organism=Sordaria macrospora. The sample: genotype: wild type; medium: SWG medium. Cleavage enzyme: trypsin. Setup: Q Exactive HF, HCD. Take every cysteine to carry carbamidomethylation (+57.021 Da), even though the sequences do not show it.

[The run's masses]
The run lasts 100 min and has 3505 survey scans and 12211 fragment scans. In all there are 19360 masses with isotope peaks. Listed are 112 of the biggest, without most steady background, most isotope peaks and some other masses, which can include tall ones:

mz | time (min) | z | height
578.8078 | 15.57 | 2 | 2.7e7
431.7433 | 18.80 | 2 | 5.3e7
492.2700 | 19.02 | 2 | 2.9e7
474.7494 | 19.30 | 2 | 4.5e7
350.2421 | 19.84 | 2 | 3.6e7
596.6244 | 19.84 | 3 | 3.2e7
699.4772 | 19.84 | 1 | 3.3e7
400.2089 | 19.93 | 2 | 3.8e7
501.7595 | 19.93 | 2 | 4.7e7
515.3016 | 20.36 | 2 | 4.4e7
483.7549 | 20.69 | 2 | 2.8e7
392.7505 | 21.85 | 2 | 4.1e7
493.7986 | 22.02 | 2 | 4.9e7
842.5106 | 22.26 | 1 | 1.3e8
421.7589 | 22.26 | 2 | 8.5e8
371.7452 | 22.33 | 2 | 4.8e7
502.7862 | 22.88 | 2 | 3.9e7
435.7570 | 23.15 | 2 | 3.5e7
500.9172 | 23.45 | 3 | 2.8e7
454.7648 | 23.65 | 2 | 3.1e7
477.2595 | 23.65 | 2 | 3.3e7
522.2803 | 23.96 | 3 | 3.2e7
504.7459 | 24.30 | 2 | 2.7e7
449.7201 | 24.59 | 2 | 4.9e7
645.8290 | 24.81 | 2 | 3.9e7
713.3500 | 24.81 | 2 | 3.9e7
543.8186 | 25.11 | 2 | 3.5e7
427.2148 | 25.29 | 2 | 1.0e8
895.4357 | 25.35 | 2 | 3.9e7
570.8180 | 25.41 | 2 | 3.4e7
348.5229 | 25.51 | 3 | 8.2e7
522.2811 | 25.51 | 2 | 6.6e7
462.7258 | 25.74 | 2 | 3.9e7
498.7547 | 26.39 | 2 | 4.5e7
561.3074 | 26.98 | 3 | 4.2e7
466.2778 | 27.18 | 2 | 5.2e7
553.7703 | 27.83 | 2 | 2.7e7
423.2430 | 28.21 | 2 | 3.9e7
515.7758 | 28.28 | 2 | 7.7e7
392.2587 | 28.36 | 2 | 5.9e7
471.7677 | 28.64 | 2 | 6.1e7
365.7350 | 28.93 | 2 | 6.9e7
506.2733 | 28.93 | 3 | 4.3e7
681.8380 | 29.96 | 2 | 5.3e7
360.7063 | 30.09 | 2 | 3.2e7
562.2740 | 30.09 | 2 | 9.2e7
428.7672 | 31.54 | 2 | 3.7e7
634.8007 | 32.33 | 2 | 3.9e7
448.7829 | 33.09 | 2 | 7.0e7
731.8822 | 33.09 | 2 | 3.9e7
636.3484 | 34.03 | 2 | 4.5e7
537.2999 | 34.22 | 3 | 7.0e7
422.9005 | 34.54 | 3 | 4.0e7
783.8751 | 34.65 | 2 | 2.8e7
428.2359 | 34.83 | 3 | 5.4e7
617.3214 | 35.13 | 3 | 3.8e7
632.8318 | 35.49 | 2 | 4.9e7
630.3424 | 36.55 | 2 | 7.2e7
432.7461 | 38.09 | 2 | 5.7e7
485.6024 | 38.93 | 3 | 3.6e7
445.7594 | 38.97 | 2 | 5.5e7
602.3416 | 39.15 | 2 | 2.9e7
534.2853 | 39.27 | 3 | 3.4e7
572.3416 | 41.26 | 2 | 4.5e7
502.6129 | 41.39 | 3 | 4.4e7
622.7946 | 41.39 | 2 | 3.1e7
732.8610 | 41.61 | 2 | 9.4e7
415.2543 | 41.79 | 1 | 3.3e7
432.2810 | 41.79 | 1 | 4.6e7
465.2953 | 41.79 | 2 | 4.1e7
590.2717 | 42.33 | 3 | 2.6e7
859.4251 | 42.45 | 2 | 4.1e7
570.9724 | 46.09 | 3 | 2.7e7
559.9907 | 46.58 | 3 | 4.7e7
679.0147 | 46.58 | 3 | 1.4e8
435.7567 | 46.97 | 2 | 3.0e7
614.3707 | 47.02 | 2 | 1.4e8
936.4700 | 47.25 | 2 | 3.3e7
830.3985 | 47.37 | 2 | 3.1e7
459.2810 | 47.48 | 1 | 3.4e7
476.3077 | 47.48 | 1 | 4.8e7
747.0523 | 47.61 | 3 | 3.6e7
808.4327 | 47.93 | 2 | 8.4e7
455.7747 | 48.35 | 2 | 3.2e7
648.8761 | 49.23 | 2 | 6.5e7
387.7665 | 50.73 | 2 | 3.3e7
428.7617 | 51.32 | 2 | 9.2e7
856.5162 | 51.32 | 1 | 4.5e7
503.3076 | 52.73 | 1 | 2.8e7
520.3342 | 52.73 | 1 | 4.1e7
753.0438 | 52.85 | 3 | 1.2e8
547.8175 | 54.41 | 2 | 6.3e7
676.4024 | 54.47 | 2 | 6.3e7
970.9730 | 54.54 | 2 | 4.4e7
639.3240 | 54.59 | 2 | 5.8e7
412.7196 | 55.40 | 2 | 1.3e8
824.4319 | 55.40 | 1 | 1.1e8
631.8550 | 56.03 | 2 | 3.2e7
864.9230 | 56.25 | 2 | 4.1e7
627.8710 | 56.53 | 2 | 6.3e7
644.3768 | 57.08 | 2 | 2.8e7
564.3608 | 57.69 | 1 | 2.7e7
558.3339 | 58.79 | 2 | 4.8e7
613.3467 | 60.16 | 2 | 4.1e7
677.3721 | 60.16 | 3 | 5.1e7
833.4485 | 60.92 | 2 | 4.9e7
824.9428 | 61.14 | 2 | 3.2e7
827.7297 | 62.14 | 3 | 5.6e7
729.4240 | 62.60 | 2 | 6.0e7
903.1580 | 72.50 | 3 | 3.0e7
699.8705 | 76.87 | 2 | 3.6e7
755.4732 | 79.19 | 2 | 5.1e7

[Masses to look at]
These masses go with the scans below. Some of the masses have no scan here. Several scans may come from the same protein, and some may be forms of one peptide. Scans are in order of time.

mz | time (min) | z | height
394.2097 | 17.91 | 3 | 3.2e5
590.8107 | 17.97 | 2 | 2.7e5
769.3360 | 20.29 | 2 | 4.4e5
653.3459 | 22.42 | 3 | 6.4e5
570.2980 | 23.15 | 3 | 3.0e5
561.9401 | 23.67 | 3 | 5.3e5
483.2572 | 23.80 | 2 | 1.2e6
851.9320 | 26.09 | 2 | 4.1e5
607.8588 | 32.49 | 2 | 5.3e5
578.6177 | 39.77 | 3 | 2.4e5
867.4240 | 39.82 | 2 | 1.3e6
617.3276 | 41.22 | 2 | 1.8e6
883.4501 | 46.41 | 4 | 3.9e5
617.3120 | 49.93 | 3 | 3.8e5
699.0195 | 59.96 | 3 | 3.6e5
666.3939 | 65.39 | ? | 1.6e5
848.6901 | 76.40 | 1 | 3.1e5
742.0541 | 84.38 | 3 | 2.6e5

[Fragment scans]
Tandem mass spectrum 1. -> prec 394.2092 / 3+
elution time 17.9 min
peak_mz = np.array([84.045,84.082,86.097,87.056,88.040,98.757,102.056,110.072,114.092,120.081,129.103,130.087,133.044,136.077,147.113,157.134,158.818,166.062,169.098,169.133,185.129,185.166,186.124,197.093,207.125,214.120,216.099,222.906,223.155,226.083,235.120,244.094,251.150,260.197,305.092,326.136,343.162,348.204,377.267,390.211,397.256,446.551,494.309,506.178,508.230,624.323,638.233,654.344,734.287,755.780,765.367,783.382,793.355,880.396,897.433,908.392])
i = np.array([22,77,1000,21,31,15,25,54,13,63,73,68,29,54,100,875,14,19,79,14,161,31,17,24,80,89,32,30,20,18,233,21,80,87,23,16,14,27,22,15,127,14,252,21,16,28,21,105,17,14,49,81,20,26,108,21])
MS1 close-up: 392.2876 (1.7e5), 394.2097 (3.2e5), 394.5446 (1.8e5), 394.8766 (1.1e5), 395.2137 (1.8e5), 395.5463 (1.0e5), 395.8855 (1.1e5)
Fragment matches: 147.11 -> y1 +K; 260.20 -> y2 +L; 397.26 -> y3 +H; 494.31 -> y4 +P; 654.34 -> y5 +C; 783.38 -> y6 +E; 897.43 -> y7 +N; 185.13 -> b2 +AI; 129.10 -> y1-H2O; 130.09 -> y1-NH3; 765.37 -> y6-H2O; 880.40 -> y7-NH3; 157.13 -> a2; 186.12 -> internal VN-CO; 207.13 -> internal PH-CO; 214.12 -> internal VN; 216.10 -> internal NE-CO; 223.16 -> internal HL-CO; 226.08 -> internal NE-H2O; 235.12 -> internal PH; 244.09 -> internal NE; 251.15 -> internal HL; 343.16 -> internal VNE; 348.20 -> internal PHL; 84.05 -> imm. E-H2O; 84.08 -> imm. K-NH3; 86.10 -> imm. L/I; 87.06 -> imm. N; 102.06 -> imm. E; 110.07 -> imm. H; 133.04 -> imm. C(cam)
Candidate: AIVNECPHLK
Reliability: high, 99%

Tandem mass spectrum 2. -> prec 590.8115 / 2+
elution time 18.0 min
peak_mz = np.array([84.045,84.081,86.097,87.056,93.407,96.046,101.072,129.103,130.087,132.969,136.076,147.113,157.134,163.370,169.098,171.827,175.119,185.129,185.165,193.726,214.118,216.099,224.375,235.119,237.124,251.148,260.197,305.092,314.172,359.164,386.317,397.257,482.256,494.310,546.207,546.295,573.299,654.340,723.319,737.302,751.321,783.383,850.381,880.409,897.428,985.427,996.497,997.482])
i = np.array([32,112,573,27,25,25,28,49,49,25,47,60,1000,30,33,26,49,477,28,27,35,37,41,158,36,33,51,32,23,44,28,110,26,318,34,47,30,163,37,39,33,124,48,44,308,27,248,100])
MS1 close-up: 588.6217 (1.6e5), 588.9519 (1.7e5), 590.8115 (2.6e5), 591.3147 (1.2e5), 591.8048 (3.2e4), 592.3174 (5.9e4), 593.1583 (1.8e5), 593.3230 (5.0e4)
The same neutral mass as scan 1, in a different charge state and at about the same time. Shared peaks include that scan's b2, y1, y2, y3, y4, y5, y6 and y7.
Fragment matches: 147.11 -> y1 +K; 260.20 -> y2 +L; 397.26 -> y3 +H; 494.31 -> y4 +P; 654.34 -> y5 +C; 783.38 -> y6 +E; 897.43 -> y7 +N; 996.50 -> y8 +V; 185.13 -> b2 +AI; 129.10 -> y1-H2O; 130.09 -> y1-NH3; 157.13 -> a2; 214.12 -> internal VN; 235.12 -> internal PH; 251.15 -> internal HL; 84.05 -> imm. E-H2O; 84.08 -> imm. K-NH3; 86.10 -> imm. L/I; 87.06 -> imm. N
Candidate: AIVNECPHLK
Reliability: high, 99%

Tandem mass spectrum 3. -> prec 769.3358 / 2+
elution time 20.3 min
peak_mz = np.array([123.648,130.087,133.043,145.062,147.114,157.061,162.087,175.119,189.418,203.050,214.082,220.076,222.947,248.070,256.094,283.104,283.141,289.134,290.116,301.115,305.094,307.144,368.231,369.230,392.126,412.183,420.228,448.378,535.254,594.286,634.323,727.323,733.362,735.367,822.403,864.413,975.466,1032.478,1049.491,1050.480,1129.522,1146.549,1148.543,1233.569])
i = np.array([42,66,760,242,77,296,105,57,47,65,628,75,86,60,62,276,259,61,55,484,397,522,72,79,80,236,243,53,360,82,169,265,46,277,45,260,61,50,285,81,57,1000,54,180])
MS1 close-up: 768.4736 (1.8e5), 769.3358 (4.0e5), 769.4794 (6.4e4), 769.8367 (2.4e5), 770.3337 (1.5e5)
Fragment matches: 147.11 -> y1 +K; 307.14 -> y2 +C; 420.23 -> y3 +L; 535.25 -> y4 +D; 634.32 -> y5 +V; 735.37 -> y6 +T; 864.41 -> y7 +E; 1049.49 -> y9 +GQ; 1146.55 -> y10 +P; 1233.57 -> y11 +S; 145.06 -> b2 +SG; 305.09 -> b3 +C; 392.13 -> b4 +S; 130.09 -> y1-NH3; 289.13 -> y2-H2O; 290.12 -> y2-NH3; 1032.48 -> y9-NH3; 1129.52 -> y10-NH3; 220.08 -> internal CS-CO; 248.07 -> internal CS; 283.14 -> internal PGQ; 412.18 -> internal PGQE; 133.04 -> imm. C(cam)
Candidate: SGCSPGQETVDLCK
Reliability: high, 99%

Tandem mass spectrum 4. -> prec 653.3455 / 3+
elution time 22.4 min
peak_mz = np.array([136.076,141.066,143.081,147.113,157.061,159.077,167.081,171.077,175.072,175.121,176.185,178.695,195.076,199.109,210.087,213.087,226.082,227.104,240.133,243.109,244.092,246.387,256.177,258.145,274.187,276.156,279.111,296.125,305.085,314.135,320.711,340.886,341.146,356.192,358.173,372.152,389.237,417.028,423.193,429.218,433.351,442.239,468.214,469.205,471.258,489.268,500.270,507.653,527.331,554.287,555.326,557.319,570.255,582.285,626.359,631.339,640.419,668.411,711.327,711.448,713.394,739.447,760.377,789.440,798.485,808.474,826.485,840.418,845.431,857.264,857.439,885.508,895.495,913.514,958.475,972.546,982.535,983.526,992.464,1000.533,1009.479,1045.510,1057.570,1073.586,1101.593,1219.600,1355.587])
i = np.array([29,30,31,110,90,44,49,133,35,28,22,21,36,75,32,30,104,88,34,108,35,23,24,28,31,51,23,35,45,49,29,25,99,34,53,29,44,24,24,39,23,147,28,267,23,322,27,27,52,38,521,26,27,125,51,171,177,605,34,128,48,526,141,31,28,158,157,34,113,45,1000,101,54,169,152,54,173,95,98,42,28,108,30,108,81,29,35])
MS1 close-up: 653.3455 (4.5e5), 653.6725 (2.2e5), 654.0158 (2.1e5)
Fragment matches: 147.11 -> y1 +K; 276.16 -> y2 +E; 389.24 -> y3 +I; 631.34 -> y5 +NQ; 760.38 -> y6 +E; 857.44 -> y7 +P; 429.22 -> y7^2; 958.48 -> y8 +T; 1045.51 -> y9 +S; 1219.60 -> y11 +SS; 256.18 -> b2 +VR; 442.24 -> b4 +GE; 555.33 -> b5 +L; 668.41 -> b6 +I; 739.45 -> b7 +A; 826.49 -> b8 +S; 913.51 -> b9 +S; 1000.53 -> b10 +S; 1101.59 -> b11 +T; 258.15 -> y2-H2O; 500.27 -> y4-NH3; 840.42 -> y7-NH3; 808.47 -> b8-H2O; 895.50 -> b9-H2O; 982.54 -> b10-H2O; 983.53 -> b10-NH3; 527.33 -> a5; 640.42 -> a6; 711.45 -> a7; 798.49 -> a8; 972.55 -> a10; 141.07 -> internal AS-H2O; 157.06 -> internal SS-H2O; 159.08 -> internal AS; 175.07 -> internal SS; 199.11 -> internal TP; 226.08 -> internal EN-H2O; 227.10 -> internal PE; 243.11 -> internal NQ; 244.09 -> internal EN; 341.15 -> internal PEN; 356.19 -> internal NQI; 372.15 -> internal ENQ; 469.21 -> internal PENQ
Candidate: VRGELIASSSTPENQIEK
Reliability: high, 98%

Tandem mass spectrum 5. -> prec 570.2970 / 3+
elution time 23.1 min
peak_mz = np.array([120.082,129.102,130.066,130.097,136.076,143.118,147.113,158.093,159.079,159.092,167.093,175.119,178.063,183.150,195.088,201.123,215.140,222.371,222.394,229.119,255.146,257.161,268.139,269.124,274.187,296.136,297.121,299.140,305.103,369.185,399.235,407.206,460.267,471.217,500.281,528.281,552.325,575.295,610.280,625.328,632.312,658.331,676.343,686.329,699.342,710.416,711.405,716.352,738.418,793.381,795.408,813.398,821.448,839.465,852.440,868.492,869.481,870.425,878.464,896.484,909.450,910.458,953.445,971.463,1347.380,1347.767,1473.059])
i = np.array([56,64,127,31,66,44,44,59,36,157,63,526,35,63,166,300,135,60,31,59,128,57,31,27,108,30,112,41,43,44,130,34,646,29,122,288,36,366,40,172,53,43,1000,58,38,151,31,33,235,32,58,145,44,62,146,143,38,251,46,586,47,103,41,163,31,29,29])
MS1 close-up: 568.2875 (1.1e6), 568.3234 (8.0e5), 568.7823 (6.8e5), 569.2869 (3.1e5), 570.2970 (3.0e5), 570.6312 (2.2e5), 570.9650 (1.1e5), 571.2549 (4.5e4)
Fragment matches: 175.12 -> y1 +R; 274.19 -> y2 +V; 460.27 -> y3 +W; 575.30 -> y4 +D; 676.34 -> y5 +T; 813.40 -> y6 +H; 407.21 -> y6^2; 870.43 -> y7 +G; 971.46 -> y8 +T; 399.24 -> b3 +LER; 528.28 -> b4 +E; 625.33 -> b5 +P; 738.42 -> b6 +L; 839.47 -> b7 +T; 896.48 -> b8 +G; 158.09 -> y1-NH3; 257.16 -> y2-NH3; 658.33 -> y5-H2O; 821.45 -> b7-H2O; 878.46 -> b8-H2O; 215.14 -> a2; 500.28 -> a4; 868.49 -> a8; 159.08 -> internal TG; 167.09 -> internal GH-CO; 195.09 -> internal GH; 296.14 -> internal TGH; 159.09 -> imm. W
Candidate: LEREPLTGHTDWVR
Reliability: high, 99%

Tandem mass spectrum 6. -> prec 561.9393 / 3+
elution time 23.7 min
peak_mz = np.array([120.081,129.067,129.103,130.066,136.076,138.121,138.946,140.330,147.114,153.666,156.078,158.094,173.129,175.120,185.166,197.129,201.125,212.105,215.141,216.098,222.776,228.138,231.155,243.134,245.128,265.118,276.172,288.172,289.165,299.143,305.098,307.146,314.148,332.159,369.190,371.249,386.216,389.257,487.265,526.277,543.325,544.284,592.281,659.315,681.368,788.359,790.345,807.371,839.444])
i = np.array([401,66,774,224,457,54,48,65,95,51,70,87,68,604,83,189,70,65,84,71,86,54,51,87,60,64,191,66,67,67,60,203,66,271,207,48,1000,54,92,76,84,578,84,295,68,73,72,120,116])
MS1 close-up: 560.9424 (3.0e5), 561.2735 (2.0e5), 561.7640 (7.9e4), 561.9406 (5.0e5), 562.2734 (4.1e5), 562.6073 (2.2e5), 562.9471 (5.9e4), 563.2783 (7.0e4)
Fragment matches: 175.12 -> y1 +R; 289.17 -> y2 +N; 386.22 -> y3 +P; 487.27 -> y4 +T; 544.28 -> y5 +G; 659.32 -> y6 +D; 788.36 -> y7 +E; 276.17 -> b2 +FK; 389.26 -> b3 +L; 681.37 -> b5 +EY; 158.09 -> y1-NH3; 369.19 -> y3-NH3; 526.28 -> y5-H2O; 371.25 -> b3-H2O; 212.11 -> internal PN; 215.14 -> internal LE-CO; 216.10 -> internal TN; 243.13 -> internal LE; 265.12 -> internal YT; 120.08 -> imm. F; 136.08 -> imm. Y
Candidate: FKLEYTNEDGTPNR
Reliability: high, 99%

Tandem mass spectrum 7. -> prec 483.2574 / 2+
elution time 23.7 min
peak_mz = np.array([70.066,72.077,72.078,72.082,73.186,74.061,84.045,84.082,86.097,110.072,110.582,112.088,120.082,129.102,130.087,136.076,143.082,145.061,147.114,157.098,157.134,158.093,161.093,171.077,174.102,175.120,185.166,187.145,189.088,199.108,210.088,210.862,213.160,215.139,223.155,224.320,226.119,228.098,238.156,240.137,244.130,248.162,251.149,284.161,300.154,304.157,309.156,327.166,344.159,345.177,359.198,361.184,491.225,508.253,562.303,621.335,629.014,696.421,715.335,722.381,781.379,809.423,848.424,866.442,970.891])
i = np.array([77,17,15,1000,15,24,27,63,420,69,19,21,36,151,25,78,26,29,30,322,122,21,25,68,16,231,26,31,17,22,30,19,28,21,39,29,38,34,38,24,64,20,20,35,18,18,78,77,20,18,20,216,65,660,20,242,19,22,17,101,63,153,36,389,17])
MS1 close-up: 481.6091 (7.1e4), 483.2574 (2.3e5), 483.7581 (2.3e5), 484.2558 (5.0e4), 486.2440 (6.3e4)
Fragment matches: 175.12 -> y1 +R; 304.16 -> y2 +E; 361.18 -> y3 +G; 508.25 -> y4 +F; 621.34 -> y5 +I; 722.38 -> y6 +T; 809.42 -> y7 +S; 866.44 -> y8 +G; 157.10 -> b2 +VG; 244.13 -> b3 +S; 345.18 -> b4 +T; 158.09 -> y1-NH3; 344.16 -> y3-NH3; 491.23 -> y4-NH3; 848.42 -> y8-H2O; 226.12 -> b3-H2O; 327.17 -> b4-H2O; 129.10 -> a2; 145.06 -> internal GS; 161.09 -> internal ST-CO; 171.08 -> internal ST-H2O; 187.15 -> internal TI-CO; 189.09 -> internal ST; 215.14 -> internal TI; 72.08 -> imm. V; 74.06 -> imm. T; 84.05 -> imm. E-H2O; 86.10 -> imm. L/I; 112.09 -> imm. R-NH3; 120.08 -> imm. F
Candidate: VGSTIFGER
Reliability: high, 99%

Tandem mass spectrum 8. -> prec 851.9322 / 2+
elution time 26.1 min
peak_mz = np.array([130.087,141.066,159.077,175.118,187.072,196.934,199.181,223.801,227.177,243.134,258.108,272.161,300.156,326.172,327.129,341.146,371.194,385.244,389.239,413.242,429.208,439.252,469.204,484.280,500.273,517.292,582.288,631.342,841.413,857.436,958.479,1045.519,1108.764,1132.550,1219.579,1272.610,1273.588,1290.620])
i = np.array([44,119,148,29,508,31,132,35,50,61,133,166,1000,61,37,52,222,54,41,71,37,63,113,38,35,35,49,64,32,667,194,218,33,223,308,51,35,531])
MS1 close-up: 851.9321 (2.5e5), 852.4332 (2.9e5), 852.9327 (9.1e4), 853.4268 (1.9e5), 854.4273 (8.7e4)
Against scan 4, the neutral mass is about 255.16 Da lighter. The peaks in common include scan 4's y3, y5, y7, y8, y9 and y11. Shifted by that mass: scan 4's b4 to 187.07 (b2 here), b5 to 300.16 (b3 here), b6 to 413.24 (b4 here), b7 to 484.28 (b5 here).
Fragment matches: 389.24 -> y3 +IEK; 631.34 -> y5 +NQ; 857.44 -> y7 +PE; 958.48 -> y8 +T; 1045.52 -> y9 +S; 1132.55 -> y10 +S; 1219.58 -> y11 +S; 1290.62 -> y12 +A; 187.07 -> b2 +GE; 300.16 -> b3 +L; 413.24 -> b4 +I; 484.28 -> b5 +A; 130.09 -> y1-NH3; 500.27 -> y4-NH3; 1272.61 -> y12-H2O; 1273.59 -> y12-NH3; 159.08 -> a2; 272.16 -> a3; 385.24 -> a4; 199.18 -> internal LI-CO; 227.18 -> internal LI; 243.13 -> internal EL; 341.15 -> internal PEN; 371.19 -> internal QIE; 469.20 -> internal PENQ; 582.29 -> internal PENQI
Candidate: GELIASSSTPENQIEK
Reliability: high, 99%

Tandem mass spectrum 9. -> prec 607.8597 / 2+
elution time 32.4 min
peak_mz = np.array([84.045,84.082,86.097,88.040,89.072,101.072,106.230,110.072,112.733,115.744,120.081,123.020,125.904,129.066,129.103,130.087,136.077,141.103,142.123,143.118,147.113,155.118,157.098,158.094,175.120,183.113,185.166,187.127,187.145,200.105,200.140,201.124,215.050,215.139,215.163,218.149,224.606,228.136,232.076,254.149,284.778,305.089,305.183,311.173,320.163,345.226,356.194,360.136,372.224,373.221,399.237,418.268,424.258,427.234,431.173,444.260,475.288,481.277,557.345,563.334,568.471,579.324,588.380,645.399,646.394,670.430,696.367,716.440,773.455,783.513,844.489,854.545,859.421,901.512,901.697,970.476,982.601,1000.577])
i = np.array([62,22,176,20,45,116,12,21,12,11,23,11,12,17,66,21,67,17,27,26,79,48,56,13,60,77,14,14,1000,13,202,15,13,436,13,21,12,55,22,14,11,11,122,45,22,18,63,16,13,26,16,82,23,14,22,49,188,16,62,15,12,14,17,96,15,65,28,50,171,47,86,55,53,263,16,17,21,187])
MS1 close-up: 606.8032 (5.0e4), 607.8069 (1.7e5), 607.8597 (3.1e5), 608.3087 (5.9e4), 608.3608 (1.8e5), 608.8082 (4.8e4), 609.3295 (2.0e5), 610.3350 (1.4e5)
Fragment matches: 147.11 -> y1 +K; 218.15 -> y2 +A; 305.18 -> y3 +S; 418.27 -> y4 +L; 475.29 -> y5 +G; 588.38 -> y6 +I; 645.40 -> y7 +G; 716.44 -> y8 +A; 773.46 -> y9 +G; 844.49 -> y10 +A; 901.51 -> y11 +G; 1000.58 -> y12 +V; 215.14 -> b2 +TI; 129.10 -> y1-H2O; 130.09 -> y1-NH3; 200.14 -> y2-H2O; 201.12 -> y2-NH3; 424.26 -> b5-H2O; 481.28 -> b6-H2O; 187.15 -> a2; 101.07 -> internal GA-CO; 129.07 -> internal GA; 157.10 -> internal VG; 200.11 -> internal AGA; 228.14 -> internal VGA; 84.08 -> imm. K-NH3; 86.10 -> imm. L/I
Candidate: TIVGAGAGIGLSAK
Reliability: high, 99%

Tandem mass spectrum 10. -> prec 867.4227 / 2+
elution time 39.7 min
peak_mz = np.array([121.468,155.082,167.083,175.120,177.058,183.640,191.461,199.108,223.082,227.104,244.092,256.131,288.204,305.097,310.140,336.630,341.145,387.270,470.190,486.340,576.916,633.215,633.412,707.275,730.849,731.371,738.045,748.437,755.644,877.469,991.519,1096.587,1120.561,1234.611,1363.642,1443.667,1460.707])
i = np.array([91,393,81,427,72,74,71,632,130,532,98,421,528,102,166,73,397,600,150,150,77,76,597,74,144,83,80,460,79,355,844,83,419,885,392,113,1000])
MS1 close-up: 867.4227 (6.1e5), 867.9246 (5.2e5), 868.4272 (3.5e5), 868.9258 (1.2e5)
Fragment matches: 175.12 -> y1 +R; 288.20 -> y2 +L; 387.27 -> y3 +V; 486.34 -> y4 +V; 633.41 -> y5 +F; 748.44 -> y6 +D; 877.47 -> y7 +E; 991.52 -> y8 +N; 1120.56 -> y9 +E; 1234.61 -> y10 +N; 1363.64 -> y11 +E; 1460.71 -> y12 +P; 730.85 -> y12^2; 1443.67 -> y12-NH3; 155.08 -> b2-H2O; 256.13 -> b3-H2O; 199.11 -> internal TP; 227.10 -> internal PE; 244.09 -> internal EN; 341.15 -> internal PEN; 470.19 -> internal PENE
Candidate: ATTPENENEDFVVLR
Reliability: high, 99%

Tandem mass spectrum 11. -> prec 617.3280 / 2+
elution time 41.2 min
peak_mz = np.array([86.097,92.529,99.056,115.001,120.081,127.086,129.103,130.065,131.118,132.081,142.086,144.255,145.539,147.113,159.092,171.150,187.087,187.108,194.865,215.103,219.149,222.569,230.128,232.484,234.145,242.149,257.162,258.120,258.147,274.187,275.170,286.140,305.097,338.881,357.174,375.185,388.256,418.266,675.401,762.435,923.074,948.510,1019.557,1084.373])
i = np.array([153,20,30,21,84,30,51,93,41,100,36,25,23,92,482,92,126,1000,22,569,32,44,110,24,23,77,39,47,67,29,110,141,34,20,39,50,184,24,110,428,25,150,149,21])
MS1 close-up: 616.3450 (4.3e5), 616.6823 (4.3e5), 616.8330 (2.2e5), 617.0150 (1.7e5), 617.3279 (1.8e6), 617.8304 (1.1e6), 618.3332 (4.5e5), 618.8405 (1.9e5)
Fragment matches: 147.11 -> y1 +K; 275.17 -> y2 +Q; 388.26 -> y3 +L; 675.40 -> y6 +STV; 762.44 -> y7 +S; 948.51 -> y8 +W; 1019.56 -> y9 +A; 215.10 -> b2 +DV; 286.14 -> b3 +A; 129.10 -> y1-H2O; 257.16 -> y2-H2O; 187.11 -> a2; 258.15 -> a3; 242.15 -> internal LQ; 375.19 -> internal SSTV; 86.10 -> imm. L/I; 159.09 -> imm. W
Candidate: DVAWSSTVLQK
Reliability: high, 99%

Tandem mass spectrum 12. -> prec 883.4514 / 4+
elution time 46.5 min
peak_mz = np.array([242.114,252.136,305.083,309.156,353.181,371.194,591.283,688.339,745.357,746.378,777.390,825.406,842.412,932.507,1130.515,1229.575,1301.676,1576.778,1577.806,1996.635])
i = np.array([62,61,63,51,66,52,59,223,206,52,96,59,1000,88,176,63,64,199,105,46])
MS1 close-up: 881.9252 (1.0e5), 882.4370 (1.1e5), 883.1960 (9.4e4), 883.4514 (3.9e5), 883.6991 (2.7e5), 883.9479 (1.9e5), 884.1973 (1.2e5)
Fragment matches: 591.28 -> y6; 688.34 -> y7 +P; 745.36 -> y8 +G; 842.41 -> y9 +P; 1130.52 -> y12 +SSN; 1229.58 -> y13 +V; 932.51 -> b9; 1576.78 -> b15; 1301.68 -> b13-H2O; 242.11 -> internal PGS; 309.16 -> internal PGPG; 371.19 -> internal PATT
Candidate: IFHAHGLGVNSVSWAPATTPGSIVSSNPGPGSTGNR selected as M+1
Reliability: low, 60%
Not ruled out: anything else, low, 40%

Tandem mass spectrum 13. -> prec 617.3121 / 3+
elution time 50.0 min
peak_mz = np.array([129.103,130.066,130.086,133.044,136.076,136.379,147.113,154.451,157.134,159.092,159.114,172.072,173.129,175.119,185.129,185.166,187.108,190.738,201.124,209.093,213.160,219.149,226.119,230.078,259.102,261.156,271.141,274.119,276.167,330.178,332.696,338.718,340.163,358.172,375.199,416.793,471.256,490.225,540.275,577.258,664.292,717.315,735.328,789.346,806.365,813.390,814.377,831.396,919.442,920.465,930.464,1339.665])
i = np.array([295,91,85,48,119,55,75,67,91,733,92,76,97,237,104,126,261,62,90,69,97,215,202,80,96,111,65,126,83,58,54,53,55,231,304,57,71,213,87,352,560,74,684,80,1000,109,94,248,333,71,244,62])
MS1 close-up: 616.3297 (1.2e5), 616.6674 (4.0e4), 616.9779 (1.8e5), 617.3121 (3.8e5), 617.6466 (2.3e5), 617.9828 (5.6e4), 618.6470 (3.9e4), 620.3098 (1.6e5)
Fragment matches: 147.11 -> y1 +K; 261.16 -> y2 +N; 375.20 -> y3 +N; 490.23 -> y4 +D; 577.26 -> y5 +S; 664.29 -> y6 +S; 735.33 -> y7 +A; 806.37 -> y8 +A; 919.44 -> y9 +L; 187.11 -> b2 +VS; 831.40 -> b8; 930.46 -> b9 +V; 129.10 -> y1-H2O; 130.09 -> y1-NH3; 358.17 -> y3-NH3; 717.32 -> y7-H2O; 789.35 -> y8-NH3; 813.39 -> b8-H2O; 814.38 -> b8-NH3; 159.11 -> a2; 157.13 -> internal LA-CO; 172.07 -> internal GN; 173.13 -> internal SL-CO; 185.13 -> internal LA; 185.17 -> internal VL-CO; 201.12 -> internal SL; 213.16 -> internal VL; 230.08 -> internal DN; 259.10 -> internal SGN; 271.14 -> internal GNV; 274.12 -> internal SW; 159.09 -> imm. W
Candidate: VSWSLSGNVLAASSDNNK selected as M+1
Reliability: high, 99%

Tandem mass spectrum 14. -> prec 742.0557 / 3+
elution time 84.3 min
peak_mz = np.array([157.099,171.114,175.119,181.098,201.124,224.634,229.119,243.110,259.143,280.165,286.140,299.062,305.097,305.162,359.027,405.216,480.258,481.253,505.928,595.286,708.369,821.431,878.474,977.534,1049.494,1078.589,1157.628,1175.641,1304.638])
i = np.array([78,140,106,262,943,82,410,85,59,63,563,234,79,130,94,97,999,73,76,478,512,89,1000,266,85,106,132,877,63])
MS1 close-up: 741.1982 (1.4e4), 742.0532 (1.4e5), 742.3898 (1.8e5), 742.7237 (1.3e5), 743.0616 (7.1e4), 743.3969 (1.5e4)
Fragment matches: 175.12 -> y1 +R; 480.26 -> y4 +GTF; 595.29 -> y5 +D; 708.37 -> y6 +I; 878.47 -> y8 +GL; 977.53 -> y9 +V; 1078.59 -> y10 +T; 1175.64 -> y11 +P; 229.12 -> b2 +DL; 286.14 -> b3 +G; 305.16 -> y2-NH3; 1157.63 -> y11-H2O; 201.12 -> a2; 157.10 -> internal GV; 171.11 -> internal LG; 243.11 -> internal QN
Candidate: DLGFAGVQNFPTVGLIDGTFR
Reliability: high, 99%

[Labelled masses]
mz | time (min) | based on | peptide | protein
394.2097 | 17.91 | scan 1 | AIVNECPHLK | Pyridoxal phosphate homeostasis protein (A0A8S8Z9W3)
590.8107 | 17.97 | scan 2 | AIVNECPHLK | Pyridoxal phosphate homeostasis protein (A0A8S8Z9W3)
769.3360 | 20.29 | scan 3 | SGCSPGQETVDLCK | Pyridoxal phosphate homeostasis protein (A0A8S8Z9W3)
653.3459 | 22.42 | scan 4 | VRGELIASSSTPENQIEK | Pyridoxal phosphate homeostasis protein (A0A8S8Z9W3)
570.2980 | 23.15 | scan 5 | LEREPLTGHTDWVR | Protein transport protein SEC13 (A0A8S8ZSZ9)
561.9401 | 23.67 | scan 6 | FKLEYTNEDGTPNR | DNA-directed RNA polymerases I, II, and III subunit RPABC1 (A0A8S9A461)
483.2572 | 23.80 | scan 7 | VGSTIFGER | Pyridoxal phosphate homeostasis protein (A0A8S8Z9W3)
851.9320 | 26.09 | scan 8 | GELIASSSTPENQIEK | Pyridoxal phosphate homeostasis protein (A0A8S8Z9W3)
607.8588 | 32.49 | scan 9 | TIVGAGAGIGLSAK | TIM-barrel domain-containing protein (A0A8S9A5B7)
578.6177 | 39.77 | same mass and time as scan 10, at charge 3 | ATTPENENEDFVVLR | Pyridoxal phosphate homeostasis protein (A0A8S8Z9W3)
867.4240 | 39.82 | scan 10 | ATTPENENEDFVVLR | Pyridoxal phosphate homeostasis protein (A0A8S8Z9W3)
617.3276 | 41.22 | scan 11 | DVAWSSTVLQK | Protein transport protein SEC13 (A0A8S8ZSZ9)
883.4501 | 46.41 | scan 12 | IFHAHGLGVNSVSWAPATTPGSIVSSNPGPGSTGNR selected as M+1 (uncertain) | Protein transport protein SEC13 (A0A8S8ZSZ9), if the peptide is right
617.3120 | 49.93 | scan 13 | VSWSLSGNVLAASSDNNK selected as M+1 | Protein transport protein SEC13 (A0A8S8ZSZ9)
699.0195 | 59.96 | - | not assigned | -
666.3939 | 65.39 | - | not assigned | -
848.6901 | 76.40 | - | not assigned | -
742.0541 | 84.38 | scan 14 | DLGFAGVQNFPTVGLIDGTFR | TIM-barrel domain-containing protein (A0A8S9A5B7)

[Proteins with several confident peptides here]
- Scans 1, 2, 3, 4, 7, 8 and 10: 6 peptides of Pyridoxal phosphate homeostasis protein (SMACR_09360, A0A8S8Z9W3). These scans cover residues 123-140, 156-179, 194-208 and 248-256 of its 266 residues.
- Scans 5, 11 and 13: 3 peptides of Protein transport protein SEC13 (SMACR_00646, A0A8S8ZSZ9). These scans cover residues 204-228 and 267-284 of its 304 residues. Scan 12 may belong here too.
- Scans 9 and 14: 2 peptides of TIM-barrel domain-containing protein (SMACR_01552, A0A8S9A5B7). These scans cover residues 23-36 and 113-133 of its 282 residues.